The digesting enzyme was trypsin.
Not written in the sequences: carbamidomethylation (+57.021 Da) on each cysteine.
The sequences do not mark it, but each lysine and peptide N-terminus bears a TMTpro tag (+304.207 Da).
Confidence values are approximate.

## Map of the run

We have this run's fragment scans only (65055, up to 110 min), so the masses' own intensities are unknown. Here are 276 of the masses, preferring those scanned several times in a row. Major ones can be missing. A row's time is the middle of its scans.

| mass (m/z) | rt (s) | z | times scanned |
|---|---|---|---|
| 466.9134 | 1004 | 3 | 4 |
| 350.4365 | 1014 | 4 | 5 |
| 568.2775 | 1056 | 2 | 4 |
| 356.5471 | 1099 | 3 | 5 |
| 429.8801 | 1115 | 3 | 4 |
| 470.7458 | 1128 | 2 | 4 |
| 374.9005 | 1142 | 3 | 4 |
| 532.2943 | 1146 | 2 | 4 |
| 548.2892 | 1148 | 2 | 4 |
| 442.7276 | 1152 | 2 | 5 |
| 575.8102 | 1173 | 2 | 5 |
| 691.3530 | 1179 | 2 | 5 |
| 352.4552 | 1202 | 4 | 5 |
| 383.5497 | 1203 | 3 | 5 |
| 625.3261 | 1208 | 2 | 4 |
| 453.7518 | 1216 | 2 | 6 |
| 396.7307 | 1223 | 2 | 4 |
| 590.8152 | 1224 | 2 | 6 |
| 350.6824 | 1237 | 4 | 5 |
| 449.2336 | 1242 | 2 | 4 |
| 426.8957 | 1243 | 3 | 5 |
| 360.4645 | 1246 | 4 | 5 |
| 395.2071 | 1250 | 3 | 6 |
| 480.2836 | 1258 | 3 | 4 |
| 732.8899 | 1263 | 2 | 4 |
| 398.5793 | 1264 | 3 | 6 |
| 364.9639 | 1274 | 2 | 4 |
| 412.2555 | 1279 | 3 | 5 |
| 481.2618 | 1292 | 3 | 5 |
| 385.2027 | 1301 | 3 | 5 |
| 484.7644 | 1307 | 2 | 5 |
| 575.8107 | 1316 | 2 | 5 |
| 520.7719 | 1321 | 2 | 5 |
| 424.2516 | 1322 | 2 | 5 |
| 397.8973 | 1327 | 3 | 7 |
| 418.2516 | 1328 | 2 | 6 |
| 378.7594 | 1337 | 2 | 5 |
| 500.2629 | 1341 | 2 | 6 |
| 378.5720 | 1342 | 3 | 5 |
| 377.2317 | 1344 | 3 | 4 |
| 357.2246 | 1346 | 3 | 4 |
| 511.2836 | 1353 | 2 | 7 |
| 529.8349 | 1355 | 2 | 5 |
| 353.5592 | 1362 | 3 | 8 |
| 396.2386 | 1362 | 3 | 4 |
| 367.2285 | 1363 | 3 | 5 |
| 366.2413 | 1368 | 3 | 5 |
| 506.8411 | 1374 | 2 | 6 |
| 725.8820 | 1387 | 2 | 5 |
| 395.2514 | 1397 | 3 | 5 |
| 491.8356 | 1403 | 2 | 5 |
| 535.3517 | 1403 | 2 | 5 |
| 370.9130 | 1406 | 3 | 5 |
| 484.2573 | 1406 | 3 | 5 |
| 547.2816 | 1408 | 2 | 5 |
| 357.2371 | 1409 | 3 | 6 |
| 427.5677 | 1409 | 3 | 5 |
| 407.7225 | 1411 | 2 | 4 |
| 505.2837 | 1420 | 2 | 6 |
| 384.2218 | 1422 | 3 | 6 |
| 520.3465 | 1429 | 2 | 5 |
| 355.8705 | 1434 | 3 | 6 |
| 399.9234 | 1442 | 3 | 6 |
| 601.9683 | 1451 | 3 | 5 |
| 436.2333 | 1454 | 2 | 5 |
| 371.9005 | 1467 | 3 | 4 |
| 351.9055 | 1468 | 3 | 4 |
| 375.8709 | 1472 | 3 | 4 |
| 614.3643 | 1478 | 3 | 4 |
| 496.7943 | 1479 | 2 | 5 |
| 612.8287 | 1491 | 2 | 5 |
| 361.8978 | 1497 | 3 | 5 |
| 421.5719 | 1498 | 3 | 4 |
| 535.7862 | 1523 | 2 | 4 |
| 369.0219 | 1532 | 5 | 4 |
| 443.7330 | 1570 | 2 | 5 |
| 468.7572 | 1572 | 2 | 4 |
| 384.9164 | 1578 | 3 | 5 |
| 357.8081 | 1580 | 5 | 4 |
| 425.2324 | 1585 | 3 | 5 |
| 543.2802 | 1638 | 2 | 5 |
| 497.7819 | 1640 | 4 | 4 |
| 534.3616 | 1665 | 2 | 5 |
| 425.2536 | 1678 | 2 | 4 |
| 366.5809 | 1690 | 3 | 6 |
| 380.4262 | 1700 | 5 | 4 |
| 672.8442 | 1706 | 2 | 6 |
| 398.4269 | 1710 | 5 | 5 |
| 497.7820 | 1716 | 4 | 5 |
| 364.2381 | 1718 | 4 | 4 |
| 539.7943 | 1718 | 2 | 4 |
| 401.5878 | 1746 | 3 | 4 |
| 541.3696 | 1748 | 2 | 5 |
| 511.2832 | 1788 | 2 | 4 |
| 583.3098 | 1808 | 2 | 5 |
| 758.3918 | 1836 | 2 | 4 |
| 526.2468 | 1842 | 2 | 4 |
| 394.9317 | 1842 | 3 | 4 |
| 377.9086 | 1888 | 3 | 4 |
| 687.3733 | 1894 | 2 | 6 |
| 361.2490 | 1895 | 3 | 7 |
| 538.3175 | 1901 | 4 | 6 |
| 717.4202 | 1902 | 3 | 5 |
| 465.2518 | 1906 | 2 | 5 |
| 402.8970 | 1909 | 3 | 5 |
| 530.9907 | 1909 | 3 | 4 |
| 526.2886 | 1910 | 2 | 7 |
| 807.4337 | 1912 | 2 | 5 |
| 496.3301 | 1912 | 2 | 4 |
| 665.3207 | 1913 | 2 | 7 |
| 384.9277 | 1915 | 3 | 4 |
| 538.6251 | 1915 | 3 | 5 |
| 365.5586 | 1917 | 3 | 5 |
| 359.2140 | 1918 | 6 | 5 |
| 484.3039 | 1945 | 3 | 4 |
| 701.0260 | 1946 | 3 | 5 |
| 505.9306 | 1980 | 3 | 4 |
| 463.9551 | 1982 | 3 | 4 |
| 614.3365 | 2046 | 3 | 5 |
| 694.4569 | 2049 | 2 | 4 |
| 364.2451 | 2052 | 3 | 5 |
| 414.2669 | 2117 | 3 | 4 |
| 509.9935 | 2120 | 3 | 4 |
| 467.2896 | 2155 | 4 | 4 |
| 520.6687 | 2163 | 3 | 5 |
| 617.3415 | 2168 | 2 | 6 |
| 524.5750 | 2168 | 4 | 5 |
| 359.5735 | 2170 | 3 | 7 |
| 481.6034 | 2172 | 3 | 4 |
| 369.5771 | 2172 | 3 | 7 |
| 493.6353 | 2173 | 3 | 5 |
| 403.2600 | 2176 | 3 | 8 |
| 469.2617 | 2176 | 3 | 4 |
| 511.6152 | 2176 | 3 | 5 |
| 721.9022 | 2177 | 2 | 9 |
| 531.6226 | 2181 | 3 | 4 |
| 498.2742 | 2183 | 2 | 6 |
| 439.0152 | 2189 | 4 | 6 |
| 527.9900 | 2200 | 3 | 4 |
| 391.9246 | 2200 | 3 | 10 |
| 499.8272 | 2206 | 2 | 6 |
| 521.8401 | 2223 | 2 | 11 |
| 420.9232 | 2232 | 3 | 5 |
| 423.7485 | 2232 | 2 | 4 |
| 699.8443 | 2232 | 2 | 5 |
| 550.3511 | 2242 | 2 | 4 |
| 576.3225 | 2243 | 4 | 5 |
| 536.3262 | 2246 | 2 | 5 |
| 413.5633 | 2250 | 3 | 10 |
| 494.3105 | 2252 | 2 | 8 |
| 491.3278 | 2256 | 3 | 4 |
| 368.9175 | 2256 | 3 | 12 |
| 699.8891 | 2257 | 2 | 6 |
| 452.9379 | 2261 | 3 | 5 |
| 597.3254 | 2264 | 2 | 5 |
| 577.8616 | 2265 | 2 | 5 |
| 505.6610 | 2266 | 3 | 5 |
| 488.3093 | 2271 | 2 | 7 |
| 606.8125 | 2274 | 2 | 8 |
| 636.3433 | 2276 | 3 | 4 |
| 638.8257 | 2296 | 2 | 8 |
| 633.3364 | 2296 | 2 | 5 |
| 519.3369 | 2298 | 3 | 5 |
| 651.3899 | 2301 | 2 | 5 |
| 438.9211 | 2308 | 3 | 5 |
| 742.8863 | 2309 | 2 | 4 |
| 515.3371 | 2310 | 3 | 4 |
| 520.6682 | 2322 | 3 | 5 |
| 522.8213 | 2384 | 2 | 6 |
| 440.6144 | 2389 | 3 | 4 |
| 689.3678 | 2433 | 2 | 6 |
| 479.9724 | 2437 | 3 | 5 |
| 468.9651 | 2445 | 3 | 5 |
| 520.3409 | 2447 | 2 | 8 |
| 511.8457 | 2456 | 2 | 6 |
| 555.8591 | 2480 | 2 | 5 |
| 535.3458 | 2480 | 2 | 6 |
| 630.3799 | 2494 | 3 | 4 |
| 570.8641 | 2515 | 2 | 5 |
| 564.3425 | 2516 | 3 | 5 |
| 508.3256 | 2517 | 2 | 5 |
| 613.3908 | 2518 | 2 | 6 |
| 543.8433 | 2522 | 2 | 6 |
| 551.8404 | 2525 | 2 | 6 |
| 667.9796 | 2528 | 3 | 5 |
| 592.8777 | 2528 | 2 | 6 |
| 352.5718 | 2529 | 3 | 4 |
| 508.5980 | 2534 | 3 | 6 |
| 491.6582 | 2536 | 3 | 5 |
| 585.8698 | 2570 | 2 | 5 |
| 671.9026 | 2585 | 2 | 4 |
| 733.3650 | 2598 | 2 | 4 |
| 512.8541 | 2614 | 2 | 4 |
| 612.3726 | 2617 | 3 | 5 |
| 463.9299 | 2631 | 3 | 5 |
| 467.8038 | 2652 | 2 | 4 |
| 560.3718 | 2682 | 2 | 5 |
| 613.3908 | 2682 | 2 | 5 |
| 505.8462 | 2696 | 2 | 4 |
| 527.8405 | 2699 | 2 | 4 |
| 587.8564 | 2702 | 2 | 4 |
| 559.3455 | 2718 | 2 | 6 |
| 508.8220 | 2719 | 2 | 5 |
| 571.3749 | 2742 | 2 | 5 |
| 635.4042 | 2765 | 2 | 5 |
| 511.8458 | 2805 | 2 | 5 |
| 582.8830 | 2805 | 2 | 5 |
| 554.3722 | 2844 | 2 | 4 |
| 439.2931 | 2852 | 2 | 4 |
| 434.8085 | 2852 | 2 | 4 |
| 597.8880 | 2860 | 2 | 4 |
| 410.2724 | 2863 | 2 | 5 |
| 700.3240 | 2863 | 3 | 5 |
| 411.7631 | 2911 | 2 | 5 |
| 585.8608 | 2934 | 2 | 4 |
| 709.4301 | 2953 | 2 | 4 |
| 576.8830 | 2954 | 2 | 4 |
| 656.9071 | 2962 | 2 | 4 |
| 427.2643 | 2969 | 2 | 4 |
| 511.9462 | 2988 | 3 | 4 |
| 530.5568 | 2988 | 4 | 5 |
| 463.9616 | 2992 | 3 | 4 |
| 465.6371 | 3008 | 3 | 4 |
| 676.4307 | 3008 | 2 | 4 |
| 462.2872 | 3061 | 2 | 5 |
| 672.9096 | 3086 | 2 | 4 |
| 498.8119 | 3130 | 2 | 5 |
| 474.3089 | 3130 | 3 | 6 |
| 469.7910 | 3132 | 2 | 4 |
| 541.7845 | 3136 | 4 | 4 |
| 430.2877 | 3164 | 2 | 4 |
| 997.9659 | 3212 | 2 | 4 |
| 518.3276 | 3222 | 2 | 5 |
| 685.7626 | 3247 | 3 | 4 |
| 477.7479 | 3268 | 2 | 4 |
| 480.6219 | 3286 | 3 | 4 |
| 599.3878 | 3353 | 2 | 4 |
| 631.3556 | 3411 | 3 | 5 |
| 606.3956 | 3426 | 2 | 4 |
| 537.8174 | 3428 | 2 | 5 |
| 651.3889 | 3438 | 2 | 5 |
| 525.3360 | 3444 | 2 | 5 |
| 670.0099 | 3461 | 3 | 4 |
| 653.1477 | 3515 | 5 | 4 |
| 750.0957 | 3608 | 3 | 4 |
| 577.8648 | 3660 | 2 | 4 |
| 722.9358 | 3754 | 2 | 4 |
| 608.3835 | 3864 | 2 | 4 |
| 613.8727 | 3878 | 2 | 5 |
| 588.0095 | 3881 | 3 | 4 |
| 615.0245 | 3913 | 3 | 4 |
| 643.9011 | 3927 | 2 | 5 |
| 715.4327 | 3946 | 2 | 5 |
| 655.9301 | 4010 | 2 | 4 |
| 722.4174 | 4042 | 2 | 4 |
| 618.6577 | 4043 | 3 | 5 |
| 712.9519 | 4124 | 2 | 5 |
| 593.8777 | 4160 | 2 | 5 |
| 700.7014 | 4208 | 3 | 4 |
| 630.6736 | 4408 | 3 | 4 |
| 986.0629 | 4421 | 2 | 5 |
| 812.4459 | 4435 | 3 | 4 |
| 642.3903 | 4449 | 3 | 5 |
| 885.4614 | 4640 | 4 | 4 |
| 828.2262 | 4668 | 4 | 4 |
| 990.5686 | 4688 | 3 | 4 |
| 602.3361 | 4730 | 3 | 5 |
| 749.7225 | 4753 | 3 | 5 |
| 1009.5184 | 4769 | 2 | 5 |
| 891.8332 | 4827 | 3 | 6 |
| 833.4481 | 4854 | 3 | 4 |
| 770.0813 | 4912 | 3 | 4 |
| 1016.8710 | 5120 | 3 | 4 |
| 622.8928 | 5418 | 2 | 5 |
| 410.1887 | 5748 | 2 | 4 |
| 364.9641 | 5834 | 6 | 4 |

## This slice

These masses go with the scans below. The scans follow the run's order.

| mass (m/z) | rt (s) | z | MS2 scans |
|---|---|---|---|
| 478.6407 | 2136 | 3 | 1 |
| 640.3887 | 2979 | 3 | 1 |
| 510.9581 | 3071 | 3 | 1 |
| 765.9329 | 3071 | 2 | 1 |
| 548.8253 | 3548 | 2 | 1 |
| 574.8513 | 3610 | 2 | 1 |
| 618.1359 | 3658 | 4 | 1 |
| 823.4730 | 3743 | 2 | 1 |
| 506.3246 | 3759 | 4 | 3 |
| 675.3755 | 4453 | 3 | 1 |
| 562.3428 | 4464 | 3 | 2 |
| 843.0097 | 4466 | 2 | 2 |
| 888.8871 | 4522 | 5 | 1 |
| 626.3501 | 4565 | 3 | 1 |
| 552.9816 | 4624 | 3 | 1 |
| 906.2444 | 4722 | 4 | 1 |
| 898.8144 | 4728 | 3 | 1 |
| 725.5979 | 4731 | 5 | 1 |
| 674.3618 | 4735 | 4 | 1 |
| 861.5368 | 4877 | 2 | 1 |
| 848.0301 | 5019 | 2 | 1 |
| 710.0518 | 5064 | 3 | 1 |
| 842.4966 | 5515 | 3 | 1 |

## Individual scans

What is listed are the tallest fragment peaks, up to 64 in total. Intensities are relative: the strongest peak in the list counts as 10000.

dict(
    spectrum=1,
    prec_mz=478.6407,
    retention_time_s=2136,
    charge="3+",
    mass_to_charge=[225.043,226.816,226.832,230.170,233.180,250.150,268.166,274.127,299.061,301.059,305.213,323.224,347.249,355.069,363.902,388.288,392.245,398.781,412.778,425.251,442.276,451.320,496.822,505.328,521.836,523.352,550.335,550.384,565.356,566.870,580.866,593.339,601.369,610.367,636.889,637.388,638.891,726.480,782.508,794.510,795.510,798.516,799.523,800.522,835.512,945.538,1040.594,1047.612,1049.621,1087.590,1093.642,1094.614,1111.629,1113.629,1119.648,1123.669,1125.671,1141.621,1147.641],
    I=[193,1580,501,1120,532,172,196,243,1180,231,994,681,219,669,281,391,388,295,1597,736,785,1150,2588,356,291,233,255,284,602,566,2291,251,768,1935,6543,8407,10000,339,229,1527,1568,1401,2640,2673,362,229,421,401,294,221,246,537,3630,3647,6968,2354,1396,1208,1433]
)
Peptide call: SKPAPAVR [probable, 90%]
Fragment matches: 305.213 [whole tag]; 392.245 [b1]; 412.778 [b2++]; 425.251 [y4-NH3]; 442.276 [y4]; 496.822 [b4++]; 521.836 [y7++]; 580.866 [b6++]; 593.339 [y6-NH3]; 610.367 [y6]

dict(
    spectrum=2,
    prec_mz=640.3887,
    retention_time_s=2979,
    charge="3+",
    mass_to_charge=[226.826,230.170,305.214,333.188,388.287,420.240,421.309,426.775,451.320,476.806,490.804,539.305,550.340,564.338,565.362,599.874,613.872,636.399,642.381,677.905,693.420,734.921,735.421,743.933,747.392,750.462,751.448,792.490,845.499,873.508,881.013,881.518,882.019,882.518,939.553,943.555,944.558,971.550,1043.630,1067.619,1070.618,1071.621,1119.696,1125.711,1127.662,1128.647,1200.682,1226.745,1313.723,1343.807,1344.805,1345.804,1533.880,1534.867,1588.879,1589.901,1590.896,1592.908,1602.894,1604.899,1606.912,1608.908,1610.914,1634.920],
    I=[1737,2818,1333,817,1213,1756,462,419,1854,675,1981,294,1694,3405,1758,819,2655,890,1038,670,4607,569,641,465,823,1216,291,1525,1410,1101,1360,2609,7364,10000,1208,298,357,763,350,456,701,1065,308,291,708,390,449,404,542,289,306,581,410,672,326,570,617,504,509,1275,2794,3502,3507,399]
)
Peptide call: DKQFVGANK [secure, 99%]
Fragment matches: 305.214 [whole tag]; 420.240 [b1]; 426.775 [b2++]; 451.320 [y1]; 490.804 [b3++]; 564.338 [b4++]; 565.362 [y2]; 613.872 [b5++]; 636.399 [y3]; 642.381 [b6++]; 677.905 [b7++]; 693.420 [y4]; 734.921 [b8++]; 735.421 [b8++ isotope]; 750.462 [y8++]; 792.490 [y5]; 939.553 [y6]; 1067.619 [y7]; 1127.662 [b4]; 1226.745 [b5]

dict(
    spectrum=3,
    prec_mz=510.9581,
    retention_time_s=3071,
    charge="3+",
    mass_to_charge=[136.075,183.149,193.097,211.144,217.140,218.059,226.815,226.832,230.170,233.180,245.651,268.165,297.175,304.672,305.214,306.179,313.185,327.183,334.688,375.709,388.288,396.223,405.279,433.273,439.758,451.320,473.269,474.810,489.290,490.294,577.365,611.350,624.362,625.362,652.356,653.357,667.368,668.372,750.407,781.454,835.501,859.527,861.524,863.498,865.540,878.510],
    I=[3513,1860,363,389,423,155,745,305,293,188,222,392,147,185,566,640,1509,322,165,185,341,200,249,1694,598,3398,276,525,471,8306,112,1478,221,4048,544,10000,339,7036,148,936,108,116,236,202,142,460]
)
Peptide call: QGYPIGCK [secure, 99%]
Fragment matches: 136.075 [Imm-Y]; 183.149 [internal PI-CO]; 211.144 [internal PI]; 218.059 [internal GC]; 268.165 [internal PIG]; 305.214 [whole tag]; 306.179 [y2++]; 334.688 [y3++]; 405.279 [a1]; 433.273 [b1]; 439.758 [y5++]; 451.320 [y1]; 473.269 [b2-NH3]; 490.294 [b2]; 611.350 [y2]; 625.362 [a3]; 653.357 [b3]; 668.372 [y3]; 750.407 [b4]; 781.454 [y4]; 835.501 [a5]; 863.498 [b5]; 878.510 [y5]

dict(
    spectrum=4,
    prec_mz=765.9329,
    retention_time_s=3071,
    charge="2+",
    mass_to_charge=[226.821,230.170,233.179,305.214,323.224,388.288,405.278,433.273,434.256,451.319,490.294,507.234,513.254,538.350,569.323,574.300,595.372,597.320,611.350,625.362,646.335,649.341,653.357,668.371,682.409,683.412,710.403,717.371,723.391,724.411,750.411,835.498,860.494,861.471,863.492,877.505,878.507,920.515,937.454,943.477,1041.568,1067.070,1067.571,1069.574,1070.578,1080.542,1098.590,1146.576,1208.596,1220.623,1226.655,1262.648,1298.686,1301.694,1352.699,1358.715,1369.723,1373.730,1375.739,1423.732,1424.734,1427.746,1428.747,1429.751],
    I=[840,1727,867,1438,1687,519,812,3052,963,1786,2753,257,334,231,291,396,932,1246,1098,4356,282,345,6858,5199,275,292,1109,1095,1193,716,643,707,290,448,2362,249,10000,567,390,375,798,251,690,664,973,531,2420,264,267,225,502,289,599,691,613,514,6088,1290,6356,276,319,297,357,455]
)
Same neutral mass as scan 3, in a different charge state and at about the same time. Recurring here: that scan's b2, b3, b4, b5, y1, y2, y3 and y5.
Peptide call: QGYPIGCK [secure, 99%]
Fragment matches: 305.214 [whole tag]; 405.278 [a1]; 433.273 [b1]; 451.319 [y1]; 490.294 [b2]; 611.350 [y2]; 625.362 [a3]; 653.357 [b3]; 668.371 [y3]; 750.411 [b4]; 835.498 [a5]; 863.492 [b5]; 878.507 [y5]; 920.515 [b6]; 1041.568 [y6]; 1080.542 [b7]; 1098.590 [y7]

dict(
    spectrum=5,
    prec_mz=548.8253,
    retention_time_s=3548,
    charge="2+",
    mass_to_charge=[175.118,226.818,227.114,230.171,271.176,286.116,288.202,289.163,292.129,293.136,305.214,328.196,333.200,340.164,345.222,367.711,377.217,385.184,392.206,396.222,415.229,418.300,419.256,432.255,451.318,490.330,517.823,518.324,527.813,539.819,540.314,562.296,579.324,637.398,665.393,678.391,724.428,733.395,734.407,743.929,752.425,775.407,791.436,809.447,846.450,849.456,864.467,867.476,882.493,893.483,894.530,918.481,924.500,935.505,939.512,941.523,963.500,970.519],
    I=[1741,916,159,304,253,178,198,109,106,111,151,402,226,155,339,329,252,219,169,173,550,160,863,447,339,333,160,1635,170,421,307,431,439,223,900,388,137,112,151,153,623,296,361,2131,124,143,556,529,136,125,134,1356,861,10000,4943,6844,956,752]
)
Peptide call: NVFSGIR [secure, 99%]
Fragment matches: 175.118 [y1]; 271.176 [y2-NH3]; 288.202 [y2]; 292.129 [internal FSG]; 305.214 [whole tag]; 328.196 [y3-NH3]; 345.222 [y3]; 415.229 [y4-NH3]; 419.256 [b1]; 432.255 [y4]; 490.330 [a2]; 518.324 [b2]; 539.819 [precursor-H2O++]; 540.314 [precursor-NH3++]; 562.296 [y5-NH3]; 579.324 [y5]; 637.398 [a3]; 665.393 [b3]; 678.391 [y6]; 724.428 [a4]; 734.407 [b4-H2O]; 752.425 [b4]; 791.436 [b5-H2O]; 809.447 [b5]

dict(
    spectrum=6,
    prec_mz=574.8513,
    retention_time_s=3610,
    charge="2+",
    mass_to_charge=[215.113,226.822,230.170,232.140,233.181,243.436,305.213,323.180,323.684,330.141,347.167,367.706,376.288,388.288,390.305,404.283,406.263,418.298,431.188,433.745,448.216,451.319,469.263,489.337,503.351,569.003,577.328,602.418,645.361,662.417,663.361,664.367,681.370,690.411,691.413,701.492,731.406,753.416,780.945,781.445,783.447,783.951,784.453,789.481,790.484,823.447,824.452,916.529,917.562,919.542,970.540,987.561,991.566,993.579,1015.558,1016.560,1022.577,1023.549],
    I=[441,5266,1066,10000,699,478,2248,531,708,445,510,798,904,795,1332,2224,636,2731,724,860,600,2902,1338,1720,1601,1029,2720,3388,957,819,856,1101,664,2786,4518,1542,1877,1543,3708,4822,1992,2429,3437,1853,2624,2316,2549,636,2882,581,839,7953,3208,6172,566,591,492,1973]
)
Peptide call: IALVTDGR [secure, 99%]
Fragment matches: 215.113 [y2-NH3]; 232.140 [y2]; 305.213 [whole tag]; 330.141 [y3-NH3]; 347.167 [y3]; 390.305 [a1]; 418.298 [b1]; 431.188 [y4-NH3]; 448.216 [y4]; 489.337 [b2]; 602.418 [b3]; 701.492 [b4]; 731.406 [y7]; 917.562 [b6]

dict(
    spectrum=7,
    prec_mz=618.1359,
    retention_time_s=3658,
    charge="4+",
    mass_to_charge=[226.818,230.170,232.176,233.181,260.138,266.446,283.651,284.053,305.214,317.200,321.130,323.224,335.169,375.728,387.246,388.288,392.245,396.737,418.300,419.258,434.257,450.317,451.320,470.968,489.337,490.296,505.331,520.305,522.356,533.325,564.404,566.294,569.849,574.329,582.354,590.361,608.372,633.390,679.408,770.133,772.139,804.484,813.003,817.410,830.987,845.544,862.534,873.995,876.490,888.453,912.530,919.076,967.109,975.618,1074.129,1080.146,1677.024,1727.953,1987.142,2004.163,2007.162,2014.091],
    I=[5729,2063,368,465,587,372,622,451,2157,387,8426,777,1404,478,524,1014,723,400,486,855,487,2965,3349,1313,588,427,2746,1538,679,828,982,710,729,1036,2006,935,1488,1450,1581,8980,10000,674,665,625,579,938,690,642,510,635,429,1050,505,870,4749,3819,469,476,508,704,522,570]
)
Peptide call: NTIIVVDRKEELK [secure, 99%]
Fragment matches: 305.214 [whole tag]; 419.258 [b1]; 451.320 [y1]; 470.968 [y6+++]; 520.305 [b2]; 564.404 [y2]; 608.372 [b8++]; 633.390 [b3]; 804.484 [y4-H2O]; 813.003 [y8++]; 845.544 [b5]; 862.534 [y9++]; 919.076 [y10++]; 967.109 [y11-NH3++]; 975.618 [y11++]

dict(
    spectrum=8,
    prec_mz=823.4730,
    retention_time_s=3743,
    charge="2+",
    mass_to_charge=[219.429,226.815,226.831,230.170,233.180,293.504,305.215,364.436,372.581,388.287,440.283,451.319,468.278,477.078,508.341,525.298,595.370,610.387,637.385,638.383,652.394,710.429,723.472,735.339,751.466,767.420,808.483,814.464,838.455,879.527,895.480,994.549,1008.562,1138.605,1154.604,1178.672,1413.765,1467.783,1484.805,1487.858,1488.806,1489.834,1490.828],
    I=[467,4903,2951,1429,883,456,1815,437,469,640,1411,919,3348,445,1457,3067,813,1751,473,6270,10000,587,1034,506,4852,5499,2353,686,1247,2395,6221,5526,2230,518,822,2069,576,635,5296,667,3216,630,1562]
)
Peptide call: YGLIGAN(+0.98)GSGK [secure, 99%]
Fragment matches: 305.215 [whole tag]; 440.283 [a1]; 451.319 [y1]; 468.278 [b1]; 508.341 [y2]; 525.298 [b2]; 595.370 [y3]; 610.387 [a3]; 638.383 [b3]; 652.394 [y4]; 723.472 [a4]; 751.466 [b4]; 767.420 [y5]; 808.483 [b5]; 814.464 [precursor-H2O++]; 838.455 [y6]; 879.527 [b6]; 895.480 [y7]; 994.549 [b7]; 1008.562 [y8]; 1138.605 [b9]; 1178.672 [y10]

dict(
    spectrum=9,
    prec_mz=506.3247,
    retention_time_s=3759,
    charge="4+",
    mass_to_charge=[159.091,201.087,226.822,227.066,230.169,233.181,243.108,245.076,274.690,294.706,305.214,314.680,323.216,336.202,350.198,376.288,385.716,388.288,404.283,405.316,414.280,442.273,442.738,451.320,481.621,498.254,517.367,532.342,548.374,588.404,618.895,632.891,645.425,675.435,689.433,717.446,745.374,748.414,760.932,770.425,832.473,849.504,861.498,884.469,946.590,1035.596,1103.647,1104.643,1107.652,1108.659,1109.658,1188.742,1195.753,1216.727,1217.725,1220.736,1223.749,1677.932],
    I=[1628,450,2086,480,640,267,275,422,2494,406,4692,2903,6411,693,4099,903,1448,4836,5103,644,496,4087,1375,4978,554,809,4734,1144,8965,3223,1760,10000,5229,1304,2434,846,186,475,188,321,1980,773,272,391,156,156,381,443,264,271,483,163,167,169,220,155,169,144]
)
Peptide call: VIAEDKLPPK [secure, 99%]
Fragment matches: 201.087 [internal AE]; 227.066 [internal ED-H2O]; 245.076 [internal ED]; 274.690 [y2++]; 305.214 [whole tag]; 323.216 [y3++]; 376.288 [a1]; 404.283 [b1]; 451.320 [y1]; 517.367 [b2]; 548.374 [y2]; 588.404 [b3]; 632.891 [b6++]; 645.425 [y3]; 689.433 [b7++]; 717.446 [b4]; 748.414 [internal AEDK]; 832.473 [b5]

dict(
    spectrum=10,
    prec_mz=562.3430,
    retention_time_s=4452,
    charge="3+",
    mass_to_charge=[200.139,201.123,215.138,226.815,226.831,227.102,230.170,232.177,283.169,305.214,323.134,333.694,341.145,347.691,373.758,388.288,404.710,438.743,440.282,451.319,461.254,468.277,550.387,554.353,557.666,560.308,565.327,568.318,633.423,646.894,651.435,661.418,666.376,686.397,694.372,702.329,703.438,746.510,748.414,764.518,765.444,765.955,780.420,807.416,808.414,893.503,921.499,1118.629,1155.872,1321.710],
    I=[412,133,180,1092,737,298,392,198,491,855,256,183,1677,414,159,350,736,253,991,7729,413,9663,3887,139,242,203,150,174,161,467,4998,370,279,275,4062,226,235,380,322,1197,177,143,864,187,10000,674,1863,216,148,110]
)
Peptide call: YPENILTVK [secure, 99%]
Fragment matches: 201.123 [internal TV]; 215.138 [internal LT]; 227.102 [internal PE]; 305.214 [whole tag]; 323.134 [internal PEN-H2O]; 341.145 [internal PEN]; 373.758 [y4-H2O++]; 440.282 [a1]; 451.319 [y1]; 468.277 [b1]; 550.387 [y2]; 565.327 [b2]; 633.423 [y3-H2O]; 651.435 [y3]; 666.376 [a3]; 694.372 [b3]; 746.510 [y4-H2O]; 764.518 [y4]; 780.420 [a4]; 808.414 [b4]; 893.503 [a5]; 921.499 [b5]

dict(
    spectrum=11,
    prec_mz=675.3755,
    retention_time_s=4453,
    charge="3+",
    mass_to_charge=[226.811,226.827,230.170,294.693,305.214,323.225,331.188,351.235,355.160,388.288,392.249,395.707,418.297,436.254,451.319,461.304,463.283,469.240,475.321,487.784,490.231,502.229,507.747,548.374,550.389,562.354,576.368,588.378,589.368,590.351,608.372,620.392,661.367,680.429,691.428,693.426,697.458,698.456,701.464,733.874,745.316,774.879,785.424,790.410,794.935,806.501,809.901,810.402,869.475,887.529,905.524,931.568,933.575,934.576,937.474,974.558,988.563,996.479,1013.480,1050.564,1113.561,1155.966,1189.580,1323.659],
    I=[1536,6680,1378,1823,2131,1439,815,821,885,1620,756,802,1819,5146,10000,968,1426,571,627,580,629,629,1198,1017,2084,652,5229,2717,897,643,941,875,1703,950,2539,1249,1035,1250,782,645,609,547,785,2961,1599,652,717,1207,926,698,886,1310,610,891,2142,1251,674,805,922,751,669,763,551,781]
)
Peptide call: MPQEFLSGELHK [secure, 99%]
Fragment matches: 294.693 [y2++]; 305.214 [whole tag]; 351.235 [y3++]; 355.160 [internal PQE]; 436.254 [b1]; 451.319 [y1]; 487.784 [y6++]; 502.229 [internal PQEF]; 588.378 [y2]; 661.367 [b3]; 701.464 [y3]; 790.410 [b4]; 794.935 [y11++]; 887.529 [y5]; 937.474 [b5]; 974.558 [y6]; 1050.564 [b6]; 1323.659 [b9]

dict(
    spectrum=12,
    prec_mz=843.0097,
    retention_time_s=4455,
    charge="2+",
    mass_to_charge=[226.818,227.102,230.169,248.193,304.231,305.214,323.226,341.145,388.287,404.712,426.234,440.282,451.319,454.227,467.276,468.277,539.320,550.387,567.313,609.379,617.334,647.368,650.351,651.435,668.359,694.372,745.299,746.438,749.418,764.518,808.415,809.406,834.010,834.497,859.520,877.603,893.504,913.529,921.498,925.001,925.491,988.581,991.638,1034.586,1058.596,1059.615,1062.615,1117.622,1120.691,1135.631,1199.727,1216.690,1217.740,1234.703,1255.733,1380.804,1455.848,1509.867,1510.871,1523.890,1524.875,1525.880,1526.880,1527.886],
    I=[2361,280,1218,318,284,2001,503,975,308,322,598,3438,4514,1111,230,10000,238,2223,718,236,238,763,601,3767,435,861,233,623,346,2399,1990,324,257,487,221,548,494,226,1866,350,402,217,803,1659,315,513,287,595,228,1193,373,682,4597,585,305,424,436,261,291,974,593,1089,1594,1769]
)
The same neutral mass as scan 10, at another charge and at about the same time. Shared peaks include that scan's b1, b3, b4, b5, y1, y2, y3 and y4.
Peptide call: YPENILTVK [secure, 99%]
Fragment matches: 227.102 [internal PE]; 305.214 [whole tag]; 341.145 [internal PEN]; 440.282 [a1]; 451.319 [y1]; 454.227 [internal PENI]; 468.277 [b1]; 550.387 [y2]; 567.313 [internal PENIL]; 609.379 [y8++]; 651.435 [y3]; 668.359 [internal PENILT]; 694.372 [b3]; 764.518 [y4]; 808.415 [b4]; 834.010 [precursor-H2O++]; 834.497 [precursor-NH3++]; 877.603 [y5]; 893.504 [a5]; 921.498 [b5]; 991.638 [y6]; 1034.586 [b6]; 1117.622 [b7-H2O]; 1120.691 [y7]; 1135.631 [b7]; 1199.727 [y8-H2O]; 1216.690 [b8-H2O]; 1217.740 [y8]; 1234.703 [b8]

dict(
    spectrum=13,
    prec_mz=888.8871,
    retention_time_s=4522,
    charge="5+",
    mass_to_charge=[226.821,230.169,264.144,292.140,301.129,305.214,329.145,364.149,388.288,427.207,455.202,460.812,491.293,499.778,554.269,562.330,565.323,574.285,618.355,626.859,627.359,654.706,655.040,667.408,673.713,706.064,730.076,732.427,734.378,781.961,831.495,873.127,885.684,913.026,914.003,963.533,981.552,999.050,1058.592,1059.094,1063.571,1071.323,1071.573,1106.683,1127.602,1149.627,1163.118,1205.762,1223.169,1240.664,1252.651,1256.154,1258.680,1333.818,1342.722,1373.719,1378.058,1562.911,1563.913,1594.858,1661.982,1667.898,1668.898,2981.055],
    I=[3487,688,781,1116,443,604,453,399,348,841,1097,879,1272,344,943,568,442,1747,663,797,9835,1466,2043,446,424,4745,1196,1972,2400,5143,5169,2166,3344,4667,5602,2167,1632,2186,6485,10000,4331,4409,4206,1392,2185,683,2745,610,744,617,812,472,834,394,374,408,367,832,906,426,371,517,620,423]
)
Peptide call: WAGDSKPLTFDVAEQAPGHYVGTAQVGETVIKR [secure, 99%]
Fragment matches: 292.140 [internal PGH]; 301.129 [internal HY]; 305.214 [whole tag]; 329.145 [internal AEQ]; 364.149 [internal TFD]; 455.202 [internal PGHY]; 460.812 [y5++]; 491.293 [b1]; 554.269 [internal PGHYV]; 562.330 [b2]; 574.285 [internal PLTFD]; 618.355 [b6-H2O++]; 627.359 [b6++]; 654.706 [y15+++]; 655.040 [y15+++ isotope]; 667.408 [y9++]; 673.713 [y16+++]; 706.064 [y17+++]; 732.427 [b8++]; 734.378 [b4]; 781.961 [y12++]; 831.495 [y13++]; 913.026 [y14++]; 914.003 [b11++]; 963.533 [b12++]; 981.552 [y15++]; 999.050 [b13++]; 1058.592 [y17++]; 1059.094 [y17++ isotope]; 1063.571 [b14++]; 1106.683 [y7]; 1127.602 [b15++]; 1149.627 [y19-NH3++]; 1163.118 [b16++]; 1333.818 [y9]; 1562.911 [y12]; 1563.913 [y12 isotope]; 1661.982 [y13]

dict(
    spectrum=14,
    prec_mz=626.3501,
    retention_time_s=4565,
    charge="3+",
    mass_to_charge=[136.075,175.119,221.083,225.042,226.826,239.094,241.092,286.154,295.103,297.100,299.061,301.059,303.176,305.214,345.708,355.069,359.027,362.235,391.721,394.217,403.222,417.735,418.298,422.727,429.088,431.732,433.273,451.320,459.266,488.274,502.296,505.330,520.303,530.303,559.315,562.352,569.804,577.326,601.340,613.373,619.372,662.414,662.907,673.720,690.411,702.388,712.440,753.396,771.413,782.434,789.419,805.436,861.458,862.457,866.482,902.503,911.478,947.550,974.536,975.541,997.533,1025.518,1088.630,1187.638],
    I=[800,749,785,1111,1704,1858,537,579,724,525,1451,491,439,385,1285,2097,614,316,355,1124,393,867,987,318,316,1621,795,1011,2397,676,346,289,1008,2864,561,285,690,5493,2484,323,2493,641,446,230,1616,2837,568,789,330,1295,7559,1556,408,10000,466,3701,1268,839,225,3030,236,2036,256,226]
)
Peptide call: GASGIDGLLSTAAGVQR [favoured, 70%]; GASGIDGLISTAAGVQR [outside chance, 30%]
Mass alone cannot separate the I and L versions.
Fragment matches, assuming the first: 175.119 [y1]; 286.154 [y2-NH3]; 303.176 [y2]; 305.214 [whole tag]; 362.235 [b1]; 433.273 [b2]; 459.266 [y4]; 502.296 [b3-H2O]; 520.303 [b3]; 530.303 [y5]; 559.315 [b4-H2O]; 577.326 [b4]; 601.340 [y6]; 662.414 [a5]; 690.411 [b5]; 702.388 [y7]; 771.413 [y8-H2O]; 789.419 [y8]; 805.436 [b6]; 862.457 [b7]; 902.503 [y9]; 947.550 [a8]; 975.541 [b8]; 1088.630 [b9]; 1187.638 [y12]

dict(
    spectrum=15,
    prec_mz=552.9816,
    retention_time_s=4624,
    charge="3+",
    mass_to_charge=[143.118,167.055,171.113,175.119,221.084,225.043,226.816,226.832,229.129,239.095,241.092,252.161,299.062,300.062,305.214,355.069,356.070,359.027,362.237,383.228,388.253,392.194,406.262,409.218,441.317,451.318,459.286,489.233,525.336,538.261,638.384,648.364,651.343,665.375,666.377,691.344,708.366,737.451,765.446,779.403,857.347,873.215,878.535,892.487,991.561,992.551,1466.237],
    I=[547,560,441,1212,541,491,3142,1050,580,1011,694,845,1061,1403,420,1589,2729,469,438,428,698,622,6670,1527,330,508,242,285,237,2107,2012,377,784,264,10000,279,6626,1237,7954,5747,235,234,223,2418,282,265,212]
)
Peptide call: TPYVIAGLEYAR [secure, 99%]
Fragment matches: 143.118 [internal GL-CO]; 171.113 [internal GL]; 175.119 [y1]; 229.129 [y2-NH3]; 305.214 [whole tag]; 392.194 [y3-NH3]; 406.262 [b1]; 409.218 [y3]; 538.261 [y4]; 638.384 [a3]; 648.364 [b3-H2O]; 651.343 [y5]; 666.377 [b3]; 691.344 [y6-NH3]; 708.366 [y6]; 737.451 [a4]; 765.446 [b4]; 779.403 [y7]; 878.535 [b5]; 892.487 [y8]; 991.561 [y9]

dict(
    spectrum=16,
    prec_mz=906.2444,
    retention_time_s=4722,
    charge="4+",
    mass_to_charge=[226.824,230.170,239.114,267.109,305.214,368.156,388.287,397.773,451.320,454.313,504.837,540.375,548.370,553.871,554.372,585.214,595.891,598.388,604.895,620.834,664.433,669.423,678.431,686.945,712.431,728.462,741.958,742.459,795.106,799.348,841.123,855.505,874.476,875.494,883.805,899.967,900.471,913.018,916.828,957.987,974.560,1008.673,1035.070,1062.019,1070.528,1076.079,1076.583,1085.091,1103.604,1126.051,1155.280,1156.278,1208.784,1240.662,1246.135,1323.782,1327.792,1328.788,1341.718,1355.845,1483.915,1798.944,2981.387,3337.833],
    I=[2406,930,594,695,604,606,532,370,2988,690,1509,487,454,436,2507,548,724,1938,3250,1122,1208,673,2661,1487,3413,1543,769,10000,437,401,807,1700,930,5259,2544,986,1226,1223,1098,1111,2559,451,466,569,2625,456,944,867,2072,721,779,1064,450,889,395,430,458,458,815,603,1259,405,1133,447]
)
Peptide call: GKLTVTFQPENGGETITHEVYNFK [secure, 99%]
Fragment matches: 239.114 [internal TH]; 267.109 [internal HE]; 305.214 [whole tag]; 368.156 [internal THE]; 397.773 [b2++]; 451.320 [y1]; 454.313 [b3++]; 504.837 [b4++]; 554.372 [b5++]; 595.891 [b6-H2O++]; 598.388 [y2]; 604.895 [b6++]; 620.834 [y7++]; 669.423 [b7-H2O++]; 678.431 [b7++]; 712.431 [y3]; 742.459 [b8++]; 855.505 [b10++]; 875.494 [y4]; 899.967 [y13++]; 900.471 [y13++ isotope]; 974.560 [y5]; 1008.673 [b4]; 1076.079 [b15-NH3++]; 1076.583 [b15-NH3++ isotope]; 1103.604 [y6]; 1208.784 [b6]; 1240.662 [y7]; 1341.718 [y8]; 1355.845 [b7]; 1483.915 [b8]

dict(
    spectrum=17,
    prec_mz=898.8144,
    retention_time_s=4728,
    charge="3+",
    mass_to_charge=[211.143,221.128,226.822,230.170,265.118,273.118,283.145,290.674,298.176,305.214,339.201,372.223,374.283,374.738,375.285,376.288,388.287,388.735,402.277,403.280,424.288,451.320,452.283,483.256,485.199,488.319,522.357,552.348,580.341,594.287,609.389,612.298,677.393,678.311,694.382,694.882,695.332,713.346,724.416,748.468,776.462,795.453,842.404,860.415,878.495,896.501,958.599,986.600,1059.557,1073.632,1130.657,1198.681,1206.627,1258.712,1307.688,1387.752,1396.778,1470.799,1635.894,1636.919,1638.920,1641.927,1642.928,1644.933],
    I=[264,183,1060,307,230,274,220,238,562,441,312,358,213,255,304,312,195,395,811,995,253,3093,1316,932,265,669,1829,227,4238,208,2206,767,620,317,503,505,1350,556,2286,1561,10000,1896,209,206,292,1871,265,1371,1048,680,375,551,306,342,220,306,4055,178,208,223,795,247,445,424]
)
Peptide call: FQPVPLSGQETFYTADSAK [secure, 99%]
Fragment matches: 211.143 [internal PL]; 265.118 [internal YT]; 273.118 [internal SGQ]; 298.176 [internal PLS]; 305.214 [whole tag]; 424.288 [a1]; 451.320 [y1]; 452.283 [b1]; 483.256 [internal PLSGQ]; 522.357 [y2]; 552.348 [a2]; 580.341 [b2]; 609.389 [y3]; 612.298 [internal PLSGQE]; 677.393 [b3]; 724.416 [y4]; 748.468 [a4]; 776.462 [b4]; 795.453 [y5]; 878.495 [y6-H2O]; 896.501 [y6]; 958.599 [a6]; 986.600 [b6]; 1059.557 [y7]; 1073.632 [b7]; 1130.657 [b8]; 1206.627 [y8]; 1258.712 [b9]; 1307.688 [y9]; 1387.752 [b10]; 1470.799 [b11-H2O]

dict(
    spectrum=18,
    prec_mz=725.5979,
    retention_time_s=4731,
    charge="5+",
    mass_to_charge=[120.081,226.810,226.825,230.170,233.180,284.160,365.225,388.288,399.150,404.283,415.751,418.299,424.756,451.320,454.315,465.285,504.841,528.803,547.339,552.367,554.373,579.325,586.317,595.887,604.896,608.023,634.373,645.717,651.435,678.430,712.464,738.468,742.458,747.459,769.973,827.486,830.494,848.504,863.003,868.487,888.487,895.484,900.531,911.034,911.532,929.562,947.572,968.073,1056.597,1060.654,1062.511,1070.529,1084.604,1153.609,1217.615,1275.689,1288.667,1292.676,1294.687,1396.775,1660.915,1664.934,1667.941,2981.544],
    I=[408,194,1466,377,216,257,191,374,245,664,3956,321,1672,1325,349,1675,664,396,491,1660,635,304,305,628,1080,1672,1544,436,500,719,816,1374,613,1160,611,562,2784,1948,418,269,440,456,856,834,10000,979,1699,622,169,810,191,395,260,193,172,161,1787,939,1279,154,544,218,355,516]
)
Peptide call: GKLTVTFQPEN(+0.98)GGETITHEVYNFK with an M+1 precursor [favoured, 65%]; GKLTVTFQPENGGETITHEVYN(+0.98)FK with an M+1 precursor [outside chance, 20%]
Fragment matches, assuming the first: 120.081 [Imm-F]; 451.320 [y1]; 454.315 [b3++]; 504.841 [b4++]; 554.373 [b5++]; 595.887 [b6-H2O++]; 604.896 [b6++]; 678.430 [b7++]; 742.458 [b8++]; 1070.529 [y16++]

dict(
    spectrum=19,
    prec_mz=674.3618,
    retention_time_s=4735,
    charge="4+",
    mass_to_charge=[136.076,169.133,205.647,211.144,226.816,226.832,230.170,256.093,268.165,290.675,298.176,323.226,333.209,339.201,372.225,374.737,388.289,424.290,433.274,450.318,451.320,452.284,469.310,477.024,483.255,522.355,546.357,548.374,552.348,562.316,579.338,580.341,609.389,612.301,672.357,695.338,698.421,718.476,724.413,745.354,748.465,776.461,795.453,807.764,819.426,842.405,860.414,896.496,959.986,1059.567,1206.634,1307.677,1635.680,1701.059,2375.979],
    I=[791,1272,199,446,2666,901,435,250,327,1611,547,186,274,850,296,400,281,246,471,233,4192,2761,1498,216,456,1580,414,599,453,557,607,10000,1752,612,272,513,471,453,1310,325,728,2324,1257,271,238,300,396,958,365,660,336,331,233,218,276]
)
The same neutral mass as scan 17, at another charge and at about the same time. The peaks in common include that scan's y2, y3, y4, y5, y6, y7, y8 and y9.
Peptide call: FQPVPLSGQETFYTADSAK [secure, 99%]
Fragment matches: 136.076 [Imm-Y]; 211.144 [internal PL]; 298.176 [internal PLS]; 424.290 [a1]; 451.320 [y1]; 452.284 [b1]; 483.255 [internal PLSGQ]; 522.355 [y2]; 552.348 [a2]; 580.341 [b2]; 609.389 [y3]; 612.301 [internal PLSGQE]; 724.413 [y4]; 748.465 [a4]; 776.461 [b4]; 795.453 [y5]; 896.496 [y6]; 959.986 [y15++]; 1059.567 [y7]; 1206.634 [y8]; 1307.677 [y9]

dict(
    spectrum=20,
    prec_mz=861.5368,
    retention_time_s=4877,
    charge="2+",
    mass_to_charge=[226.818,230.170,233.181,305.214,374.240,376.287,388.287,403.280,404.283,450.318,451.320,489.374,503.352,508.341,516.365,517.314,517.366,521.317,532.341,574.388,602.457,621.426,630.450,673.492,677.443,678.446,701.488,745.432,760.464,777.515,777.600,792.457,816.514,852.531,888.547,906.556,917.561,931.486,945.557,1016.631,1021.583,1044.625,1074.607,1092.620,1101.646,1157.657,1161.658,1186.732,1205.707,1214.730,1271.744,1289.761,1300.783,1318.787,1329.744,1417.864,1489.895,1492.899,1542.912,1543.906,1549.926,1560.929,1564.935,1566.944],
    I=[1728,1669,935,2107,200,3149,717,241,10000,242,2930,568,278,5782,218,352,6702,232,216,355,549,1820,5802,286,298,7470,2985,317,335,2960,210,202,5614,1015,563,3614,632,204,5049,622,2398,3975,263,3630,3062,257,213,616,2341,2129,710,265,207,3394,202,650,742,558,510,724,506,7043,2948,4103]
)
Peptide call: VLLADEVGLGK [secure, 98%]
Fragment matches: 305.214 [whole tag]; 376.287 [a1]; 404.283 [b1]; 451.320 [y1]; 489.374 [a2]; 508.341 [y2]; 517.366 [b2]; 602.457 [a3]; 621.426 [y3]; 630.450 [b3]; 673.492 [a4]; 678.446 [y4]; 701.488 [b4]; 777.515 [y5]; 816.514 [b5]; 852.531 [precursor-H2O++]; 888.547 [y6-H2O]; 906.556 [y6]; 917.561 [a6]; 945.557 [b6]; 1016.631 [a7]; 1021.583 [y7]; 1044.625 [b7]; 1074.607 [y8-H2O]; 1092.620 [y8]; 1101.646 [b8]; 1186.732 [a9]; 1205.707 [y9]; 1214.730 [b9]; 1271.744 [b10]; 1300.783 [y10-H2O]; 1318.787 [y10]

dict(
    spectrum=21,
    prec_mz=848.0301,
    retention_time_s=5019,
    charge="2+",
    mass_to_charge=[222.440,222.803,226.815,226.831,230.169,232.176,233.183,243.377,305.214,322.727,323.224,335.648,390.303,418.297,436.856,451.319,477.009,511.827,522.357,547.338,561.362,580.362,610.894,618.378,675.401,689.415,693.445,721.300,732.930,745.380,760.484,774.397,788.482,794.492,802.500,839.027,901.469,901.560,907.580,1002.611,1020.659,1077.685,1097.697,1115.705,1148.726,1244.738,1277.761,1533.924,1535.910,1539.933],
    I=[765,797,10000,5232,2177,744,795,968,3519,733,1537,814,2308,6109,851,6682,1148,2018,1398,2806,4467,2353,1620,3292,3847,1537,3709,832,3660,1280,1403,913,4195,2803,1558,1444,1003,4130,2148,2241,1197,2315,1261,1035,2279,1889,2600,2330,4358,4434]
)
Peptide call: IEAGLLTLEK [secure, 99%]
Fragment matches: 305.214 [whole tag]; 390.303 [a1]; 418.297 [b1]; 451.319 [y1]; 547.338 [b2]; 580.362 [y2]; 618.378 [b3]; 675.401 [b4]; 693.445 [y3]; 760.484 [a5]; 788.482 [b5]; 794.492 [y4]; 839.027 [precursor-H2O++]; 901.560 [b6]; 907.580 [y5]; 1002.611 [b7]; 1020.659 [y6]; 1077.685 [y7]; 1097.697 [b8-H2O]; 1115.705 [b8]; 1148.726 [y8]; 1244.738 [b9]; 1277.761 [y9]

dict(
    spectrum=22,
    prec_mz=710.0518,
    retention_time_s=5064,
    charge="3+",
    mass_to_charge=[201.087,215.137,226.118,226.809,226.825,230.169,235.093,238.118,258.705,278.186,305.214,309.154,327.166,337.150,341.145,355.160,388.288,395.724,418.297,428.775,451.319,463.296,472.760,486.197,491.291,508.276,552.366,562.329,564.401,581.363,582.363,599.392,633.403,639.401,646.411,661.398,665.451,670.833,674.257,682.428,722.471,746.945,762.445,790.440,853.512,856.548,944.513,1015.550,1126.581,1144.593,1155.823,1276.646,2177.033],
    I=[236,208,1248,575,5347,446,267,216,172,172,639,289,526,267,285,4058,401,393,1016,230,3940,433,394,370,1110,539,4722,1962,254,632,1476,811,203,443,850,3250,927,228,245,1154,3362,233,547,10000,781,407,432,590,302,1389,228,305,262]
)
Peptide call: WAVEPGAEMMGLTK [secure, 99%]
Fragment matches: 201.087 [internal AE]; 215.137 [internal LT]; 226.118 [internal PGA]; 305.214 [whole tag]; 355.160 [internal EPGA]; 451.319 [y1]; 463.296 [a1]; 486.197 [internal PGAEM]; 491.291 [b1]; 552.366 [y2]; 562.329 [b2]; 633.403 [a3]; 661.398 [b3]; 665.451 [y3]; 722.471 [y4]; 762.445 [a4]; 790.440 [b4]; 853.512 [y5]; 944.513 [b6]; 1015.550 [b7]; 1126.581 [b8-H2O]; 1144.593 [b8]

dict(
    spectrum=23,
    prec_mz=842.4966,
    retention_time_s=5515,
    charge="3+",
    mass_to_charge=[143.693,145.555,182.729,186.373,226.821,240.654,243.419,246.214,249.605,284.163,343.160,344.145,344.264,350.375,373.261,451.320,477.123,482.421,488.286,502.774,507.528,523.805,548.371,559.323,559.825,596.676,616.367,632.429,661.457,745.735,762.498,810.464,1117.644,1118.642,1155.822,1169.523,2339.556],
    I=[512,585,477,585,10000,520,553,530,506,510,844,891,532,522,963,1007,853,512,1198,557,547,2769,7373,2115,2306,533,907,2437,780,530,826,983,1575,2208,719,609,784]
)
Peptide call: TLILDDAAIAGLEYTLPK [probable, 90%]
Fragment matches: 344.145 [internal LDD]; 451.320 [y1]; 548.371 [y2]; 632.429 [b3]; 661.457 [y3]; 762.498 [y4]; 1117.644 [b8]

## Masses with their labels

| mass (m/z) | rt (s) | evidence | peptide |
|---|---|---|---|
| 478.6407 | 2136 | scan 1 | SKPAPAVR |
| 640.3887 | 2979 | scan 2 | DKQFVGANK |
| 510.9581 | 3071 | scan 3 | QGYPIGCK |
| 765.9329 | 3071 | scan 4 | QGYPIGCK |
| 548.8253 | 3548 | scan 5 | NVFSGIR |
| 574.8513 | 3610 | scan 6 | IALVTDGR |
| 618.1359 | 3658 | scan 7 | NTIIVVDRKEELK |
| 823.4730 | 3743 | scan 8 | YGLIGAN(+0.98)GSGK |
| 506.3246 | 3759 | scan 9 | VIAEDKLPPK |
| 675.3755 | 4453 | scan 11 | MPQEFLSGELHK |
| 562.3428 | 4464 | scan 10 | YPENILTVK |
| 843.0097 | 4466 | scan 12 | YPENILTVK |
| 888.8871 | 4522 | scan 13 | WAGDSKPLTFDVAEQAPGHYVGTAQVGETVIKR |
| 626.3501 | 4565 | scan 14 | GASGIDGLLSTAAGVQR (I or L uncertain) |
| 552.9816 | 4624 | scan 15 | TPYVIAGLEYAR |
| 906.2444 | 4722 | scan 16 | GKLTVTFQPENGGETITHEVYNFK |
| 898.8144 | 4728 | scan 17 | FQPVPLSGQETFYTADSAK |
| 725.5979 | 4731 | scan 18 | GKLTVTFQPEN(+0.98)GGETITHEVYNFK with an M+1 precursor (uncertain) |
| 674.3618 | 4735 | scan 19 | FQPVPLSGQETFYTADSAK |
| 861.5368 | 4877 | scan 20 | VLLADEVGLGK |
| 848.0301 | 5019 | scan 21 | IEAGLLTLEK |
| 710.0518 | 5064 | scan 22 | WAVEPGAEMMGLTK |
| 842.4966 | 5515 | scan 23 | TLILDDAAIAGLEYTLPK |